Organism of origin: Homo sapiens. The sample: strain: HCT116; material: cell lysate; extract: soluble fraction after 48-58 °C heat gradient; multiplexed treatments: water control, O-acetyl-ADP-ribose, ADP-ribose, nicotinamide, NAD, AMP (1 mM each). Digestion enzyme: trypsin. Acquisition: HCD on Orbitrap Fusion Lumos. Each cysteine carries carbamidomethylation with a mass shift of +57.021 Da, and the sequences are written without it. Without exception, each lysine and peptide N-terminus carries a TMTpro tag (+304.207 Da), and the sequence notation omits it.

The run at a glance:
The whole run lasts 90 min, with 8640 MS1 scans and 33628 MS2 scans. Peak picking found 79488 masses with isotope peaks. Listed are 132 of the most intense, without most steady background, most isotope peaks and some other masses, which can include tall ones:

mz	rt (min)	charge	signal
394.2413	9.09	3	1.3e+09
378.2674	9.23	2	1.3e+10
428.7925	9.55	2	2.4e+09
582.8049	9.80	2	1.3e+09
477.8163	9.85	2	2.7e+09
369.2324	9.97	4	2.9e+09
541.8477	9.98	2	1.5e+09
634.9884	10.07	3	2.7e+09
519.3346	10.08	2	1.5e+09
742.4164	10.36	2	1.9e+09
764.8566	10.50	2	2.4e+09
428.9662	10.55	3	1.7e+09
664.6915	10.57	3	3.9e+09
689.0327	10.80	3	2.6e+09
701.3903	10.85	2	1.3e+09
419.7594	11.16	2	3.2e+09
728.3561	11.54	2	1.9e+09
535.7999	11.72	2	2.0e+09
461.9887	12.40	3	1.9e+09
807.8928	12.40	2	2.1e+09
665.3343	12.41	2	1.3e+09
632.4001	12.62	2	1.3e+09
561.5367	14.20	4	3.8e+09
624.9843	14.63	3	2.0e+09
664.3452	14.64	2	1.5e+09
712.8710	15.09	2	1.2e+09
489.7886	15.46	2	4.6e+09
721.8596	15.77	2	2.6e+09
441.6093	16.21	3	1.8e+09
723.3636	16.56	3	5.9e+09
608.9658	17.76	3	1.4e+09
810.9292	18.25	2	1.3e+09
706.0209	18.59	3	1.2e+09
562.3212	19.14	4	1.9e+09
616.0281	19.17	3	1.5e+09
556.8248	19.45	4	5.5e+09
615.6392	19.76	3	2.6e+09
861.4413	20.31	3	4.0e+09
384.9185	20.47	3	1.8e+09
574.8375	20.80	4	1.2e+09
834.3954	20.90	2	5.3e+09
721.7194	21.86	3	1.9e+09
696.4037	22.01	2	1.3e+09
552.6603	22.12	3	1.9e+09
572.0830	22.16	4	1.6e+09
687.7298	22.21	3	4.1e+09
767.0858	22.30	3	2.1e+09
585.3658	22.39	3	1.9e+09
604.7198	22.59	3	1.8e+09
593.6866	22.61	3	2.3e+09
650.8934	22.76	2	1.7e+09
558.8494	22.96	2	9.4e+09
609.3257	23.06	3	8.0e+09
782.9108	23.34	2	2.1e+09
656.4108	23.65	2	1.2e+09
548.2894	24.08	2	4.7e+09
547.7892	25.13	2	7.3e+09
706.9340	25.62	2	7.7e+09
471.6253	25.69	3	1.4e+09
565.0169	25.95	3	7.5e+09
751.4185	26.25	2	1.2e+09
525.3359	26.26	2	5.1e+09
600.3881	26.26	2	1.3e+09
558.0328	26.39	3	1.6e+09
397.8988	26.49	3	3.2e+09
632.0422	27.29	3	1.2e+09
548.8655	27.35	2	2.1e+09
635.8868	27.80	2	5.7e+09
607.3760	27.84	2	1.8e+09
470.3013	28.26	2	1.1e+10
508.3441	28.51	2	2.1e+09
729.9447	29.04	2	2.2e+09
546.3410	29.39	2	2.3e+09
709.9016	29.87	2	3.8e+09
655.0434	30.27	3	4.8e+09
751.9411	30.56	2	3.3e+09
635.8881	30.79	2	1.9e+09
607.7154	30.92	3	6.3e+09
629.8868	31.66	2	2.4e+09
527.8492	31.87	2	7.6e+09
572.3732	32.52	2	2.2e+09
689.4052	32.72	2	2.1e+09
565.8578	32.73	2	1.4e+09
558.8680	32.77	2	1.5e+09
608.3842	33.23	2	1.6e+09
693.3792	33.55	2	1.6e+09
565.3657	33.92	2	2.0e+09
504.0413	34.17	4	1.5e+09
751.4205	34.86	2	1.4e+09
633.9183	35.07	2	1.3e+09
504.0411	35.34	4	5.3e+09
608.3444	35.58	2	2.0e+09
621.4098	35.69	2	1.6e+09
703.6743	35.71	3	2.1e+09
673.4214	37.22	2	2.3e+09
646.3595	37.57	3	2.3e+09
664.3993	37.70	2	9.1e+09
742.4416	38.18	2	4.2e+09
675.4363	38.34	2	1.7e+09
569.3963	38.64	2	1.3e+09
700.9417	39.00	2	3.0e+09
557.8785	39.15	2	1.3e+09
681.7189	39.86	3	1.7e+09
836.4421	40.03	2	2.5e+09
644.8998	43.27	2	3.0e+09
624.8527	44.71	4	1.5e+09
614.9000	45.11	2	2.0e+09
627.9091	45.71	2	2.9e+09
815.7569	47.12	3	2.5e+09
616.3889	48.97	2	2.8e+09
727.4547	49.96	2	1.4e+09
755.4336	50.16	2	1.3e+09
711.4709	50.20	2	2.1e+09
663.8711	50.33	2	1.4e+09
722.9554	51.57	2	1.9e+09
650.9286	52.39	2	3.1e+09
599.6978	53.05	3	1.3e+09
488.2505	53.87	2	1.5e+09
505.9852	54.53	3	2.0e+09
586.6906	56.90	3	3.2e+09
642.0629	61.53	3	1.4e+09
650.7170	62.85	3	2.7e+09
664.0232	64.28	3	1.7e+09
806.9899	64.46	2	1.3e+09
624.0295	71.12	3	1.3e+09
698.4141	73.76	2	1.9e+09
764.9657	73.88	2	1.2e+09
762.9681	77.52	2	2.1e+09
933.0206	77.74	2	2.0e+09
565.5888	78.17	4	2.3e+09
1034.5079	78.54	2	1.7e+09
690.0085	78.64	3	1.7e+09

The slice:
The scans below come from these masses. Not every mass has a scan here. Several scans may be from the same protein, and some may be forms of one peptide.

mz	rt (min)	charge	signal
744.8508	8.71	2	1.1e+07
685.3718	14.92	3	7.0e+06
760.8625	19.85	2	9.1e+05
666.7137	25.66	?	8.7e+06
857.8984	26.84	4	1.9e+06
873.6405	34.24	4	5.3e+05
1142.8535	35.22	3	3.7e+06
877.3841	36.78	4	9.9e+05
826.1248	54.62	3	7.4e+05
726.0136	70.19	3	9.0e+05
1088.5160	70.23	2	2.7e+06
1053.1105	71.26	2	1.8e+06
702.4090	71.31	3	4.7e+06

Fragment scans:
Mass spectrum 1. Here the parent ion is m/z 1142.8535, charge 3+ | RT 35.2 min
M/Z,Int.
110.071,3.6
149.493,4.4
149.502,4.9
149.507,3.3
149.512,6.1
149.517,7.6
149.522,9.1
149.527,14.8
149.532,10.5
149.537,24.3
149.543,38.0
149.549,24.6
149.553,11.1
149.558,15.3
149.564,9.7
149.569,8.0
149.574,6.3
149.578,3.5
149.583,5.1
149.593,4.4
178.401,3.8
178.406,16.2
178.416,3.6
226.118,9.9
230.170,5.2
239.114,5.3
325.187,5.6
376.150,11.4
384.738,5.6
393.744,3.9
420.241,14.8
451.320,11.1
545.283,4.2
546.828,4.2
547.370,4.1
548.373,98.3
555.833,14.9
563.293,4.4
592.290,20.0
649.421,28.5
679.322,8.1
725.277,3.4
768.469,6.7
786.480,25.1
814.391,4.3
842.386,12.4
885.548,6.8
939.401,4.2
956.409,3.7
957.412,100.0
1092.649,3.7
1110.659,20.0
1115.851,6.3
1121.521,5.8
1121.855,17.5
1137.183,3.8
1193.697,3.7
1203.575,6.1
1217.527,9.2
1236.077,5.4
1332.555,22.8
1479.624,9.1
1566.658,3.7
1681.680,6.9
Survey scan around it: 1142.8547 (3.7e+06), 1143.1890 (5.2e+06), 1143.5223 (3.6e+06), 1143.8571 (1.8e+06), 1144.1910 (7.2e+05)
Peak assignments: 451.320: y1 +K; 548.373: y2 +P; 649.421: y3 +T; 786.480: y4 +H; 393.744: y4++; 885.548: y5 +V; 1110.659: y7 +PQ; 555.833: y7++; 420.241: b1 +D; 592.290: b3 +GD; 679.322: b4 +S; 842.386: b5 +Y; 957.412: b6 +D; 1217.527: b8 +PY; 1332.555: b9 +D; 1479.624: b10 +F; 1566.658: b11 +S; 1681.680: b12 +D; 768.469: y4-H2O; 384.738: y4-H2O++; 1092.649: y7-H2O; 546.828: y7-H2O++; 1193.697: y8-CH4SO; 939.401: b6-H2O; 814.391: a5; 1121.521: parent-CH4SO+++; 1137.183: parent-NH3+++; 226.118: int. PQ; 239.114: int. HT; 325.187: int. PQV; 376.150: int. YDP; 563.293: int. PQVHT; 725.277: int. PYDFSD; 110.071: Imm-H; 1121.855: parent-CH4SO+++ isotope
Sequence: DGDSYDPYDFSDTEEEM[Oxidation]PQVHTPK
Reliability: high

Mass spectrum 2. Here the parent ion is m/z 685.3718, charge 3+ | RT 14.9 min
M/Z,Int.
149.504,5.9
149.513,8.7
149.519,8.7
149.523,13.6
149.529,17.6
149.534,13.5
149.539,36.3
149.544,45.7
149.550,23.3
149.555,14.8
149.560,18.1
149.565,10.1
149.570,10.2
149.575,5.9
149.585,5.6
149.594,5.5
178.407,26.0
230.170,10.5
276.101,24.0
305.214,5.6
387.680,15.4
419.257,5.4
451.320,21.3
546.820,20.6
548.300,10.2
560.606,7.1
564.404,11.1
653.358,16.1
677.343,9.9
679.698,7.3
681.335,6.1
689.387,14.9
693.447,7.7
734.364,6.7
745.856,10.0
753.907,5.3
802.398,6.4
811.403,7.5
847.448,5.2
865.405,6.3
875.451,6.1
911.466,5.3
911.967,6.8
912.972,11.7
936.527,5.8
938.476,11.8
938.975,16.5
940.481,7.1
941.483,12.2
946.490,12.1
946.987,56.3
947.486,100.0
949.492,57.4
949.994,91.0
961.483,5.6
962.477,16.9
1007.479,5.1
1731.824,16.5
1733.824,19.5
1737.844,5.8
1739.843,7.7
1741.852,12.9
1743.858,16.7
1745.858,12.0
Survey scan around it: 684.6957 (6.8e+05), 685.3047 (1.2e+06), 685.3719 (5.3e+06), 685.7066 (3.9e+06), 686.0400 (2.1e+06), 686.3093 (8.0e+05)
Peak assignments: 451.320: y1 +K; 564.404: y2 +I; 693.447: y3 +E; 936.527: y5 +NE; 546.820: y6++ +R; 689.387: y9++ +GLD; 753.907: y10++ +E; 419.257: b1 +N; 548.300: b2 +E; 677.343: b3 +E; 734.364: b4 +G; 847.448: b5 +L; 962.477: b6 +D; 681.335: b9++ +RNE; 745.856: b10++ +E; 802.398: b11++ +I; 679.698: parent-NH3+++; 305.214: cleaved tag
Sequence: NEEGLDRNEEIK
Reliability: high

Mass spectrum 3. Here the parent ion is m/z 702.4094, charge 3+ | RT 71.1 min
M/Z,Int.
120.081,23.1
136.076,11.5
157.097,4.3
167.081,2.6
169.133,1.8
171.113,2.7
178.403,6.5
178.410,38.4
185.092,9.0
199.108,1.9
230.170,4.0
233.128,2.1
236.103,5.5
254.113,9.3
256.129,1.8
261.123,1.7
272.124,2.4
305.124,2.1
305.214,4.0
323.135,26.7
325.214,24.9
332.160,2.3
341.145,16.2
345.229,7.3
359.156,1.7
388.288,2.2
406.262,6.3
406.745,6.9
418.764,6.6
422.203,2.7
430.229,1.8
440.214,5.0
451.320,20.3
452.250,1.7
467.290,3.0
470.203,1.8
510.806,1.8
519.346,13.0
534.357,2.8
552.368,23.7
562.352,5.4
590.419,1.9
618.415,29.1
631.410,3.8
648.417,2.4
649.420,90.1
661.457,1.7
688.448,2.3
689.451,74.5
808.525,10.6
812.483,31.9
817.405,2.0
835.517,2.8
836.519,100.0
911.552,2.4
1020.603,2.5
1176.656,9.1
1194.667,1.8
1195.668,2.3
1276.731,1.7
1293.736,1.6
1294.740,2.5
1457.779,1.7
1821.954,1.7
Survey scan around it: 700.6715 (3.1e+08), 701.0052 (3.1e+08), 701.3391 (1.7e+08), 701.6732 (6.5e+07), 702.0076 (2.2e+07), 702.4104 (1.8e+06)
Peak assignments: 451.320: y1 +K; 552.368: y2 +T; 649.420: y3 +P; 325.214: y3++; 812.483: y4 +Y; 406.745: y4++; 911.552: y5 +V; 406.262: b1 +T; 519.346: b2 +L; 618.415: b3 +V; 689.451: b4 +A; 836.519: b5 +F; 1020.603: b7 +PS; 1194.667: b9 +SS; 1293.736: b10 +V; 534.357: y2-H2O; 631.410: y3-H2O; 1176.656: b9-H2O; 590.419: a3; 661.457: a4; 808.525: a5; 157.097: int. PS-CO; 167.081: int. PS-H2O; 171.113: int. VA; 185.092: int. PS; 199.108: int. PT; 233.128: int. YP-CO; 254.113: int. PSS-H2O; 261.123: int. YP; 272.124: int. PSS; 332.160: int. FPS; 359.156: int. PSSS; 120.081: Imm-F; 136.076: Imm-Y; 305.214: cleaved tag; 1195.668: b9 isotope; 1294.740: b10 isotope
Sequence: TLVAFPSSSVYPTK
Reliability: high

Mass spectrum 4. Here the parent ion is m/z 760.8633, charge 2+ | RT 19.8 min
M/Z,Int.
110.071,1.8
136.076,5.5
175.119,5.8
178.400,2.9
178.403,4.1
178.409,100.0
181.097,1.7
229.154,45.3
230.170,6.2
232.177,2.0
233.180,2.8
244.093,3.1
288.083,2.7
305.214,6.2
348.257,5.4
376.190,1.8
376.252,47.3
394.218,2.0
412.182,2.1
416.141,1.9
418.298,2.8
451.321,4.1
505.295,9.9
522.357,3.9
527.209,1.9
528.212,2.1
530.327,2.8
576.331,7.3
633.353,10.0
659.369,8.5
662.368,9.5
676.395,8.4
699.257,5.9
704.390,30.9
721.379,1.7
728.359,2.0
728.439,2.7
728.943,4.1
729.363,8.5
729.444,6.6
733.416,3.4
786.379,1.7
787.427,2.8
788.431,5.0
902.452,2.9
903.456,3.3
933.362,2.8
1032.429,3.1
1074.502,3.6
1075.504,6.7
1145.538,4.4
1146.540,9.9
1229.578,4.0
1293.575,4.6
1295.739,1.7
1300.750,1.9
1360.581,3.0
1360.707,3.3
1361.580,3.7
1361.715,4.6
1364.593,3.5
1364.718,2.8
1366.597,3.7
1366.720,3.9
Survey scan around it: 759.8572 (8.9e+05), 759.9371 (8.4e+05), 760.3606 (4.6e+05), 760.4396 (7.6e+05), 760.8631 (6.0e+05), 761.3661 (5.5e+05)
Peak assignments: 229.154: y2 +PL; 376.190: y3 +M[Oxidation]; 376.252: b1 +A; 530.327: b3 +PG; 659.369: b4 +E; 787.427: b5 +Q; 902.452: b6 +D; 1074.502: b8 +GD; 1145.538: b9 +A; 348.257: a1; 244.093: int. GDA; 288.083: int. DGD; 412.182: int. PGEQ; 416.141: int. QDGD; 527.209: int. PGEQD; 305.214: cleaved tag; 903.456: b6 isotope
Sequence: APGEQDGDAM[Oxidation]PL
Reliability: high

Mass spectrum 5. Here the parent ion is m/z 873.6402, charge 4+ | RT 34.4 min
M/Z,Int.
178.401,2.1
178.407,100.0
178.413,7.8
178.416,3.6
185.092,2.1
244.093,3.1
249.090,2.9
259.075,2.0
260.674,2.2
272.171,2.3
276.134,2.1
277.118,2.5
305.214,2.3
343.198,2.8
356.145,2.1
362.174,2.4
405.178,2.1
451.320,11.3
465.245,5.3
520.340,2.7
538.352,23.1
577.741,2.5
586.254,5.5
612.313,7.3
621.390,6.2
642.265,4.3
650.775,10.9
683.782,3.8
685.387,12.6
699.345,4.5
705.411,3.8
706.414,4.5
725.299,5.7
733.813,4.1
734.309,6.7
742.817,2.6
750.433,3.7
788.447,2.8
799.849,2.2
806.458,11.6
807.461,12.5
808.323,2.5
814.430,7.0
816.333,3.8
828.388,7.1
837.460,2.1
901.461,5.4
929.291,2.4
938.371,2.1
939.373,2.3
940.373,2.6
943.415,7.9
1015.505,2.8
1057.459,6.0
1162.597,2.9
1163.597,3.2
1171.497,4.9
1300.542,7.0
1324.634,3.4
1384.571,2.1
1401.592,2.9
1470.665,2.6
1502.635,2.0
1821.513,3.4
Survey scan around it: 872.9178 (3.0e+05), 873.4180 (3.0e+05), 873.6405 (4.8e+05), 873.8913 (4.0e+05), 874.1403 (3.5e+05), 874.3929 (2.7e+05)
Peak assignments: 451.320: y1 +K; 538.352: y2 +S; 685.387: y3 +M[Oxidation]; 343.198: y3++; 814.430: y4 +E; 901.461: y5 +S; 1015.505: y6 +N; 465.245: b1 +C; 612.313: b2 +F; 699.345: b3 +S; 828.388: b4 +E; 943.415: b5 +D; 1057.459: b6 +N; 1171.497: b7 +N; 1300.542: b8 +E; 1401.592: b9 +T; 1502.635: b10 +T; 520.340: y2-H2O; 260.674: y2-H2O++; 621.390: y3-CH4SO; 750.433: y4-CH4SO; 837.460: y5-CH4SO; 799.849: y11-H2O++; 1384.571: b9-NH3; 362.174: int. TM[Oxidation]L; 305.214: cleaved tag
Sequence: CFSEDNNETTM[Oxidation]LIQDDENNSEM[Oxidation]SK
Reliability: high

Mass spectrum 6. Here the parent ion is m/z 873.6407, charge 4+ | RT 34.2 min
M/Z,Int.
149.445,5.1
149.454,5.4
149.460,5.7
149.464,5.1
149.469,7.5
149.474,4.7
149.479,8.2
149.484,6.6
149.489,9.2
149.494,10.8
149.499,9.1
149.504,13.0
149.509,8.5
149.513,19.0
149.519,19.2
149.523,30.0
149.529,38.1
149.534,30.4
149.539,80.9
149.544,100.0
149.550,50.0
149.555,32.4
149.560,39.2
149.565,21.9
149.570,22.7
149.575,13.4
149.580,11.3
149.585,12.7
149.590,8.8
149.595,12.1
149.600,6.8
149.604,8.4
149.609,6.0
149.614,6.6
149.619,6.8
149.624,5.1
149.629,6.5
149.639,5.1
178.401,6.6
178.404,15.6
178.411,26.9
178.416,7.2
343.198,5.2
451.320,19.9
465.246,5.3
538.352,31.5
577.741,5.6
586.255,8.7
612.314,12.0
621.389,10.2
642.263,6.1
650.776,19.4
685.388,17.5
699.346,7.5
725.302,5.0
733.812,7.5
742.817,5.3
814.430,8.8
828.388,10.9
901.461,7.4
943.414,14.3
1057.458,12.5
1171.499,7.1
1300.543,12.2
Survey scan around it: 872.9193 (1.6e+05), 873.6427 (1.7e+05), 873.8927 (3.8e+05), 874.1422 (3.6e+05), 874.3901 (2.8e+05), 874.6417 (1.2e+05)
The same precursor as scan 5 and at about the same time. Shared peaks include scan 5's b7, b8, y1, y2, y3, y3++, y4 and y5.
Peak assignments: 451.320: y1 +K; 538.352: y2 +S; 685.388: y3 +M[Oxidation]; 343.198: y3++; 814.430: y4 +E; 901.461: y5 +S; 465.246: b1 +C; 612.314: b2 +F; 699.346: b3 +S; 828.388: b4 +E; 943.414: b5 +D; 1057.458: b6 +N; 1171.499: b7 +N; 1300.543: b8 +E; 621.389: y3-CH4SO
Sequence: CFSEDNNETTM[Oxidation]LIQDDENNSEM[Oxidation]SK
Reliability: high

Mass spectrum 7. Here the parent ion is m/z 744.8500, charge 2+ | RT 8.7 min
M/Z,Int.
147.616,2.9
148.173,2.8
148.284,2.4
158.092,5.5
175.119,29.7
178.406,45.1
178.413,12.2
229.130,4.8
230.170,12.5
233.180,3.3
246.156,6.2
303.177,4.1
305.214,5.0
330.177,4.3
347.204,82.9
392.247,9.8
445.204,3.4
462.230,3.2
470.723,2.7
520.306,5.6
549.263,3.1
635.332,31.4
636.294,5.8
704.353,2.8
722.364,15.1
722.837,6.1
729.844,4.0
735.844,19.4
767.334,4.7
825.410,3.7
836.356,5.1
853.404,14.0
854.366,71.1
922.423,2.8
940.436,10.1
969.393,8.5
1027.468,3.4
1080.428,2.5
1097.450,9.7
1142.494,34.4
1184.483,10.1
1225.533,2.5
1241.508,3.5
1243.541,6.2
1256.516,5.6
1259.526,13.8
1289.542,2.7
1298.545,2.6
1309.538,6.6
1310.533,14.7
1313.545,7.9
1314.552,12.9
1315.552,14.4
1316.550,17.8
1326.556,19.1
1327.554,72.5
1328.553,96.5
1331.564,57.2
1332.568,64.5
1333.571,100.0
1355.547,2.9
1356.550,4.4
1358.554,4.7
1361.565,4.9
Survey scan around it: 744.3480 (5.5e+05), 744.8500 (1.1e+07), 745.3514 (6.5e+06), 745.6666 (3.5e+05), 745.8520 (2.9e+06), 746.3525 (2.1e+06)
Peak assignments: 175.119: y1 +R; 246.156: y2 +A; 347.204: y3 +T; 462.230: y4 +D; 549.263: y5 +S; 636.294: y6 +S; 767.334: y7 +M; 854.366: y8 +S; 969.393: y9 +D; 1097.450: y10 +Q; 392.247: b1 +S; 520.306: b2 +Q; 635.332: b3 +D; 722.364: b4 +S; 853.404: b5 +M; 940.436: b6 +S; 1027.468: b7 +S; 1142.494: b8 +D; 1243.541: b9 +T; 158.092: y1-NH3; 229.130: y2-NH3; 330.177: y3-NH3; 445.204: y4-NH3; 836.356: y8-H2O; 1080.428: y10-NH3; 704.353: b4-H2O; 922.423: b6-H2O; 1225.533: b9-H2O; 825.410: a5; 735.844: parent-H2O++; 305.214: cleaved tag
Sequence: SQDSMSSDTAR
Reliability: high

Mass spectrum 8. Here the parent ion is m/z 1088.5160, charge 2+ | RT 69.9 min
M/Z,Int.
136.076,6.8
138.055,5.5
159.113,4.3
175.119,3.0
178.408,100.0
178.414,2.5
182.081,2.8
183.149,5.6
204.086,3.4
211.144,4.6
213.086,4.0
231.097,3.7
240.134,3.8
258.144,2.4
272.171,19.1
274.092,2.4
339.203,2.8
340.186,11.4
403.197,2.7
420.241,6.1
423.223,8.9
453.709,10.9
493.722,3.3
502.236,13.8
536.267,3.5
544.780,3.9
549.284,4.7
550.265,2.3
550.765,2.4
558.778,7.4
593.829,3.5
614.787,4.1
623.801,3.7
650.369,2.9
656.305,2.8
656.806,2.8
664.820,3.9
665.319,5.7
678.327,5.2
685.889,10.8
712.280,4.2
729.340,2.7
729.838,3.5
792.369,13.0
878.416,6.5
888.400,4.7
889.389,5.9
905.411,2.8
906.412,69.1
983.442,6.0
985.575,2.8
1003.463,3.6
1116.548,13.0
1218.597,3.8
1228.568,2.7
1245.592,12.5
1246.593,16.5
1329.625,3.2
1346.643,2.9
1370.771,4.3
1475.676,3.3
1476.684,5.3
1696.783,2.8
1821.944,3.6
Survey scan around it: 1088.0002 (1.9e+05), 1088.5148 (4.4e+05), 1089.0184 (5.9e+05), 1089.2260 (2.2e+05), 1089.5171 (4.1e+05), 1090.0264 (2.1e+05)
Peak assignments: 182.081: y1 +Y; 420.241: b1 +D; 549.284: b2 +E; 678.327: b3 +E; 792.369: b4 +N; 906.412: b5 +N; 1003.463: b6 +P; 1116.548: b7 +L; 1245.592: b8 +E; 1346.643: b9 +T; 1475.676: b10 +E; 888.400: b5-H2O; 889.389: b5-NH3; 1228.568: b8-NH3; 878.416: a5; 240.134: int. GLS-H2O; 258.144: int. GLS; 340.186: int. PLE; 136.076: Imm-Y; 1246.593: b8 isotope; 1476.684: b10 isotope
Sequence: DEENNPLETEYGLSVY
Reliability: high

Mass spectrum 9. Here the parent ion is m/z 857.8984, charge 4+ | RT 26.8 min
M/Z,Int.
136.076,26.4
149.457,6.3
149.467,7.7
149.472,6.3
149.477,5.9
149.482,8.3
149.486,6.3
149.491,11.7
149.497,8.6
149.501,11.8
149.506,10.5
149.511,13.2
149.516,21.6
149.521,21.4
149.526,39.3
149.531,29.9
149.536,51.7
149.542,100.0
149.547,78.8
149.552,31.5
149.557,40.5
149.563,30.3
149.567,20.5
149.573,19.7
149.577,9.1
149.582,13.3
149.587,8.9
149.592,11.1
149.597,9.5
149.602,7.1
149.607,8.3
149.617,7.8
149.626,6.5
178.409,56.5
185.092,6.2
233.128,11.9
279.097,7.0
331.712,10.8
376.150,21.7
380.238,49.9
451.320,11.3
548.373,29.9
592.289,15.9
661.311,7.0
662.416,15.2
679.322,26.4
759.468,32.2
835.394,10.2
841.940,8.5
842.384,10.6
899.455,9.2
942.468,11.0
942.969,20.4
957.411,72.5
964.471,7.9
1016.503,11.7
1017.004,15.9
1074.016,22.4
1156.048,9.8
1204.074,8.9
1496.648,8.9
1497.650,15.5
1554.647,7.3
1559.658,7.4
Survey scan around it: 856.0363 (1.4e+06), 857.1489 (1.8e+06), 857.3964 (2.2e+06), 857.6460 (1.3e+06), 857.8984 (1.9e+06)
Peak assignments: 451.320: y1 +K; 548.373: y2 +P; 592.289: b3 +DGD; 679.322: b4 +S; 842.384: b5 +Y; 957.411: b6 +D; 661.311: b4-H2O; 136.076: Imm-Y
Sequence: DGDSYDPYDFSDTEEEM[Oxidation]PQVHTPK as its M+2 isotope
Reliability: medium

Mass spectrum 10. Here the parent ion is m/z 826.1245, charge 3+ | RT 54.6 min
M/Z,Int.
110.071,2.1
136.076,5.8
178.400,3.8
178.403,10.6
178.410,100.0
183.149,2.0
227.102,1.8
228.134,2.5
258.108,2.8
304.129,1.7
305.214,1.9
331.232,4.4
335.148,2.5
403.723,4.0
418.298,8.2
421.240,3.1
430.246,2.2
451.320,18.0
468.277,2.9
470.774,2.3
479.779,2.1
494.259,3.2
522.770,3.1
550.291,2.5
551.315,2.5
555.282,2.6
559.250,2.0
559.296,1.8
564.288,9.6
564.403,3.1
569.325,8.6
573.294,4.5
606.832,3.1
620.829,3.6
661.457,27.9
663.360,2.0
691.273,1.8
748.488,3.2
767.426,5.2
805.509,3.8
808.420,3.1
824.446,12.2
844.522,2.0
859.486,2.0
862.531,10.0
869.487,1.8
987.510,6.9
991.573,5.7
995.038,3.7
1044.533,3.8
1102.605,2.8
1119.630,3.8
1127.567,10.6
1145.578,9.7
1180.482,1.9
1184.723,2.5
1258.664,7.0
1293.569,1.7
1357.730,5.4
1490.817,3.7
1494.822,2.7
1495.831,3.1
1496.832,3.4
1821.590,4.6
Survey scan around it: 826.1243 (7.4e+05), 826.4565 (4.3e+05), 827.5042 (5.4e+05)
Peak assignments: 451.320: y1 +K; 564.403: y2 +I; 661.457: y3 +P; 331.232: y3++; 748.488: y4 +S; 805.509: y5 +G; 862.531: y6 +G; 991.573: y7 +E; 1119.630: y8 +Q; 468.277: b1 +Y; 569.325: b2 +T; 767.426: b4 +PT; 824.446: b5 +G; 987.510: b6 +Y; 1044.533: b7 +G; 1145.578: b8 +T; 1258.664: b9 +L; 1357.730: b10 +V; 844.522: y6-H2O; 1102.605: y8-NH3; 551.315: b2-H2O; 1127.567: b8-H2O; 228.134: int. VQ; 258.108: int. QE; 136.076: Imm-Y; 305.214: cleaved tag
Sequence: YTPTGYGTLVQEGGSPIK
Reliability: high

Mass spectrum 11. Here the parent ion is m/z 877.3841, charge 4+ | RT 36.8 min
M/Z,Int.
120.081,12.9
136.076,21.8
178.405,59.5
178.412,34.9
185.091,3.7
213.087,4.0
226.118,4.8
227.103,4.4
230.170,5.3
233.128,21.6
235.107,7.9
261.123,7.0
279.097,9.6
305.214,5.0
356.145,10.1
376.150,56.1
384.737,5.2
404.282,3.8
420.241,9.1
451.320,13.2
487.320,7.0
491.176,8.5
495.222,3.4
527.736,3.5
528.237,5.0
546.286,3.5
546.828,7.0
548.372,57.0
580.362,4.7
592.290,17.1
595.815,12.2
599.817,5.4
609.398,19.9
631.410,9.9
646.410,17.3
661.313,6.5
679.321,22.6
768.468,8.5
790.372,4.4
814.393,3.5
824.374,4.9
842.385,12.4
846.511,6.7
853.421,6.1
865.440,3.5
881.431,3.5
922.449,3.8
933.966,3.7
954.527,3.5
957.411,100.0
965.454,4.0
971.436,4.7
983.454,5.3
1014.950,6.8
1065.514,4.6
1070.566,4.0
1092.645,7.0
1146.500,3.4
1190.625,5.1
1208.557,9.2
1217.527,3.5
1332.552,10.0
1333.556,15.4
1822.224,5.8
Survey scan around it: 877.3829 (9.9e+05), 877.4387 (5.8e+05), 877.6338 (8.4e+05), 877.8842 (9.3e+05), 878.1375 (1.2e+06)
Against scan 1, the neutral mass is about 79.97 Da heavier. Recurring here: that scan's b3, b4, b5, b6, b8, b9, y1 and y2. Shifted by that mass, divided by the ion's charge: that scan's y7 to 1190.625, y7++ to 595.815.
Peak assignments: 451.320: y1 +K; 548.372: y2 +P; 1190.625: y7; 595.815: y7++; 420.241: b1 +D; 592.290: b3 +GD; 679.321: b4 +S; 842.385: b5 +Y; 957.411: b6 +D; 1217.527: b8 +PY; 1332.552: b9 +D; 631.410: y3-H3PO4; 768.468: y4-H3PO4; 384.737: y4-H3PO4++; 1092.645: y7-H3PO4; 546.828: y7-H3PO4++; 965.454: y14-H3PO4++; 661.313: b4-H2O; 824.374: b5-H2O; 814.393: a5; 185.091: int. DP-CO; 213.087: int. DP; 226.118: int. PQ; 233.128: int. PY-CO; 235.107: int. FS; 261.123: int. PY; 279.097: int. YD; 376.150: int. YDP; 491.176: int. DPYD; 120.081: Imm-F; 136.076: Imm-Y; 305.214: cleaved tag; 1333.556: b9 isotope
Sequence: DGDSYDPYDFSDTEEEM[Oxidation]PQVHT[Phospho]PK
Reliability: high

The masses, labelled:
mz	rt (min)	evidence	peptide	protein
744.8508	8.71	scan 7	SQDSMSSDTAR	MCM3
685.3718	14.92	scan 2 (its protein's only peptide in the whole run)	NEEGLDRNEEIK	AKAP1 (rests on one peptide)
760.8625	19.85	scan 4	APGEQDGDAM[Oxidation]PL	MCM3
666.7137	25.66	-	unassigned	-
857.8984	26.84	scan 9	DGDSYDPYDFSDTEEEM[Oxidation]PQVHTPK as its M+2 isotope (uncertain)	MCM3, if the peptide is right
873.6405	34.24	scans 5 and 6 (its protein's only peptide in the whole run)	CFSEDNNETTM[Oxidation]LIQDDENNSEM[Oxidation]SK	USP33 (rests on one peptide)
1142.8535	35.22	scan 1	DGDSYDPYDFSDTEEEM[Oxidation]PQVHTPK	MCM3
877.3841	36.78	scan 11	DGDSYDPYDFSDTEEEM[Oxidation]PQVHT[Phospho]PK	MCM3
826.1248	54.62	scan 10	YTPTGYGTLVQEGGSPIK	OXCT1
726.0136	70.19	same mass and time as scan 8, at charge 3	DEENNPLETEYGLSVY	MCM3
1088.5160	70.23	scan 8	DEENNPLETEYGLSVY	MCM3
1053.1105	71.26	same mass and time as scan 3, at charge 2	TLVAFPSSSVYPTK	MCM3
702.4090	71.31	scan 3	TLVAFPSSSVYPTK	MCM3

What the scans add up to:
- Scans 1, 3, 4, 7, 8 and 11: 5 peptides of DNA replication licensing factor MCM3 (MCM3, P25205). These scans cover residues 164-193, 509-520, 599-609 and 701-724 of its 808 residues. Scan 9 may belong here too.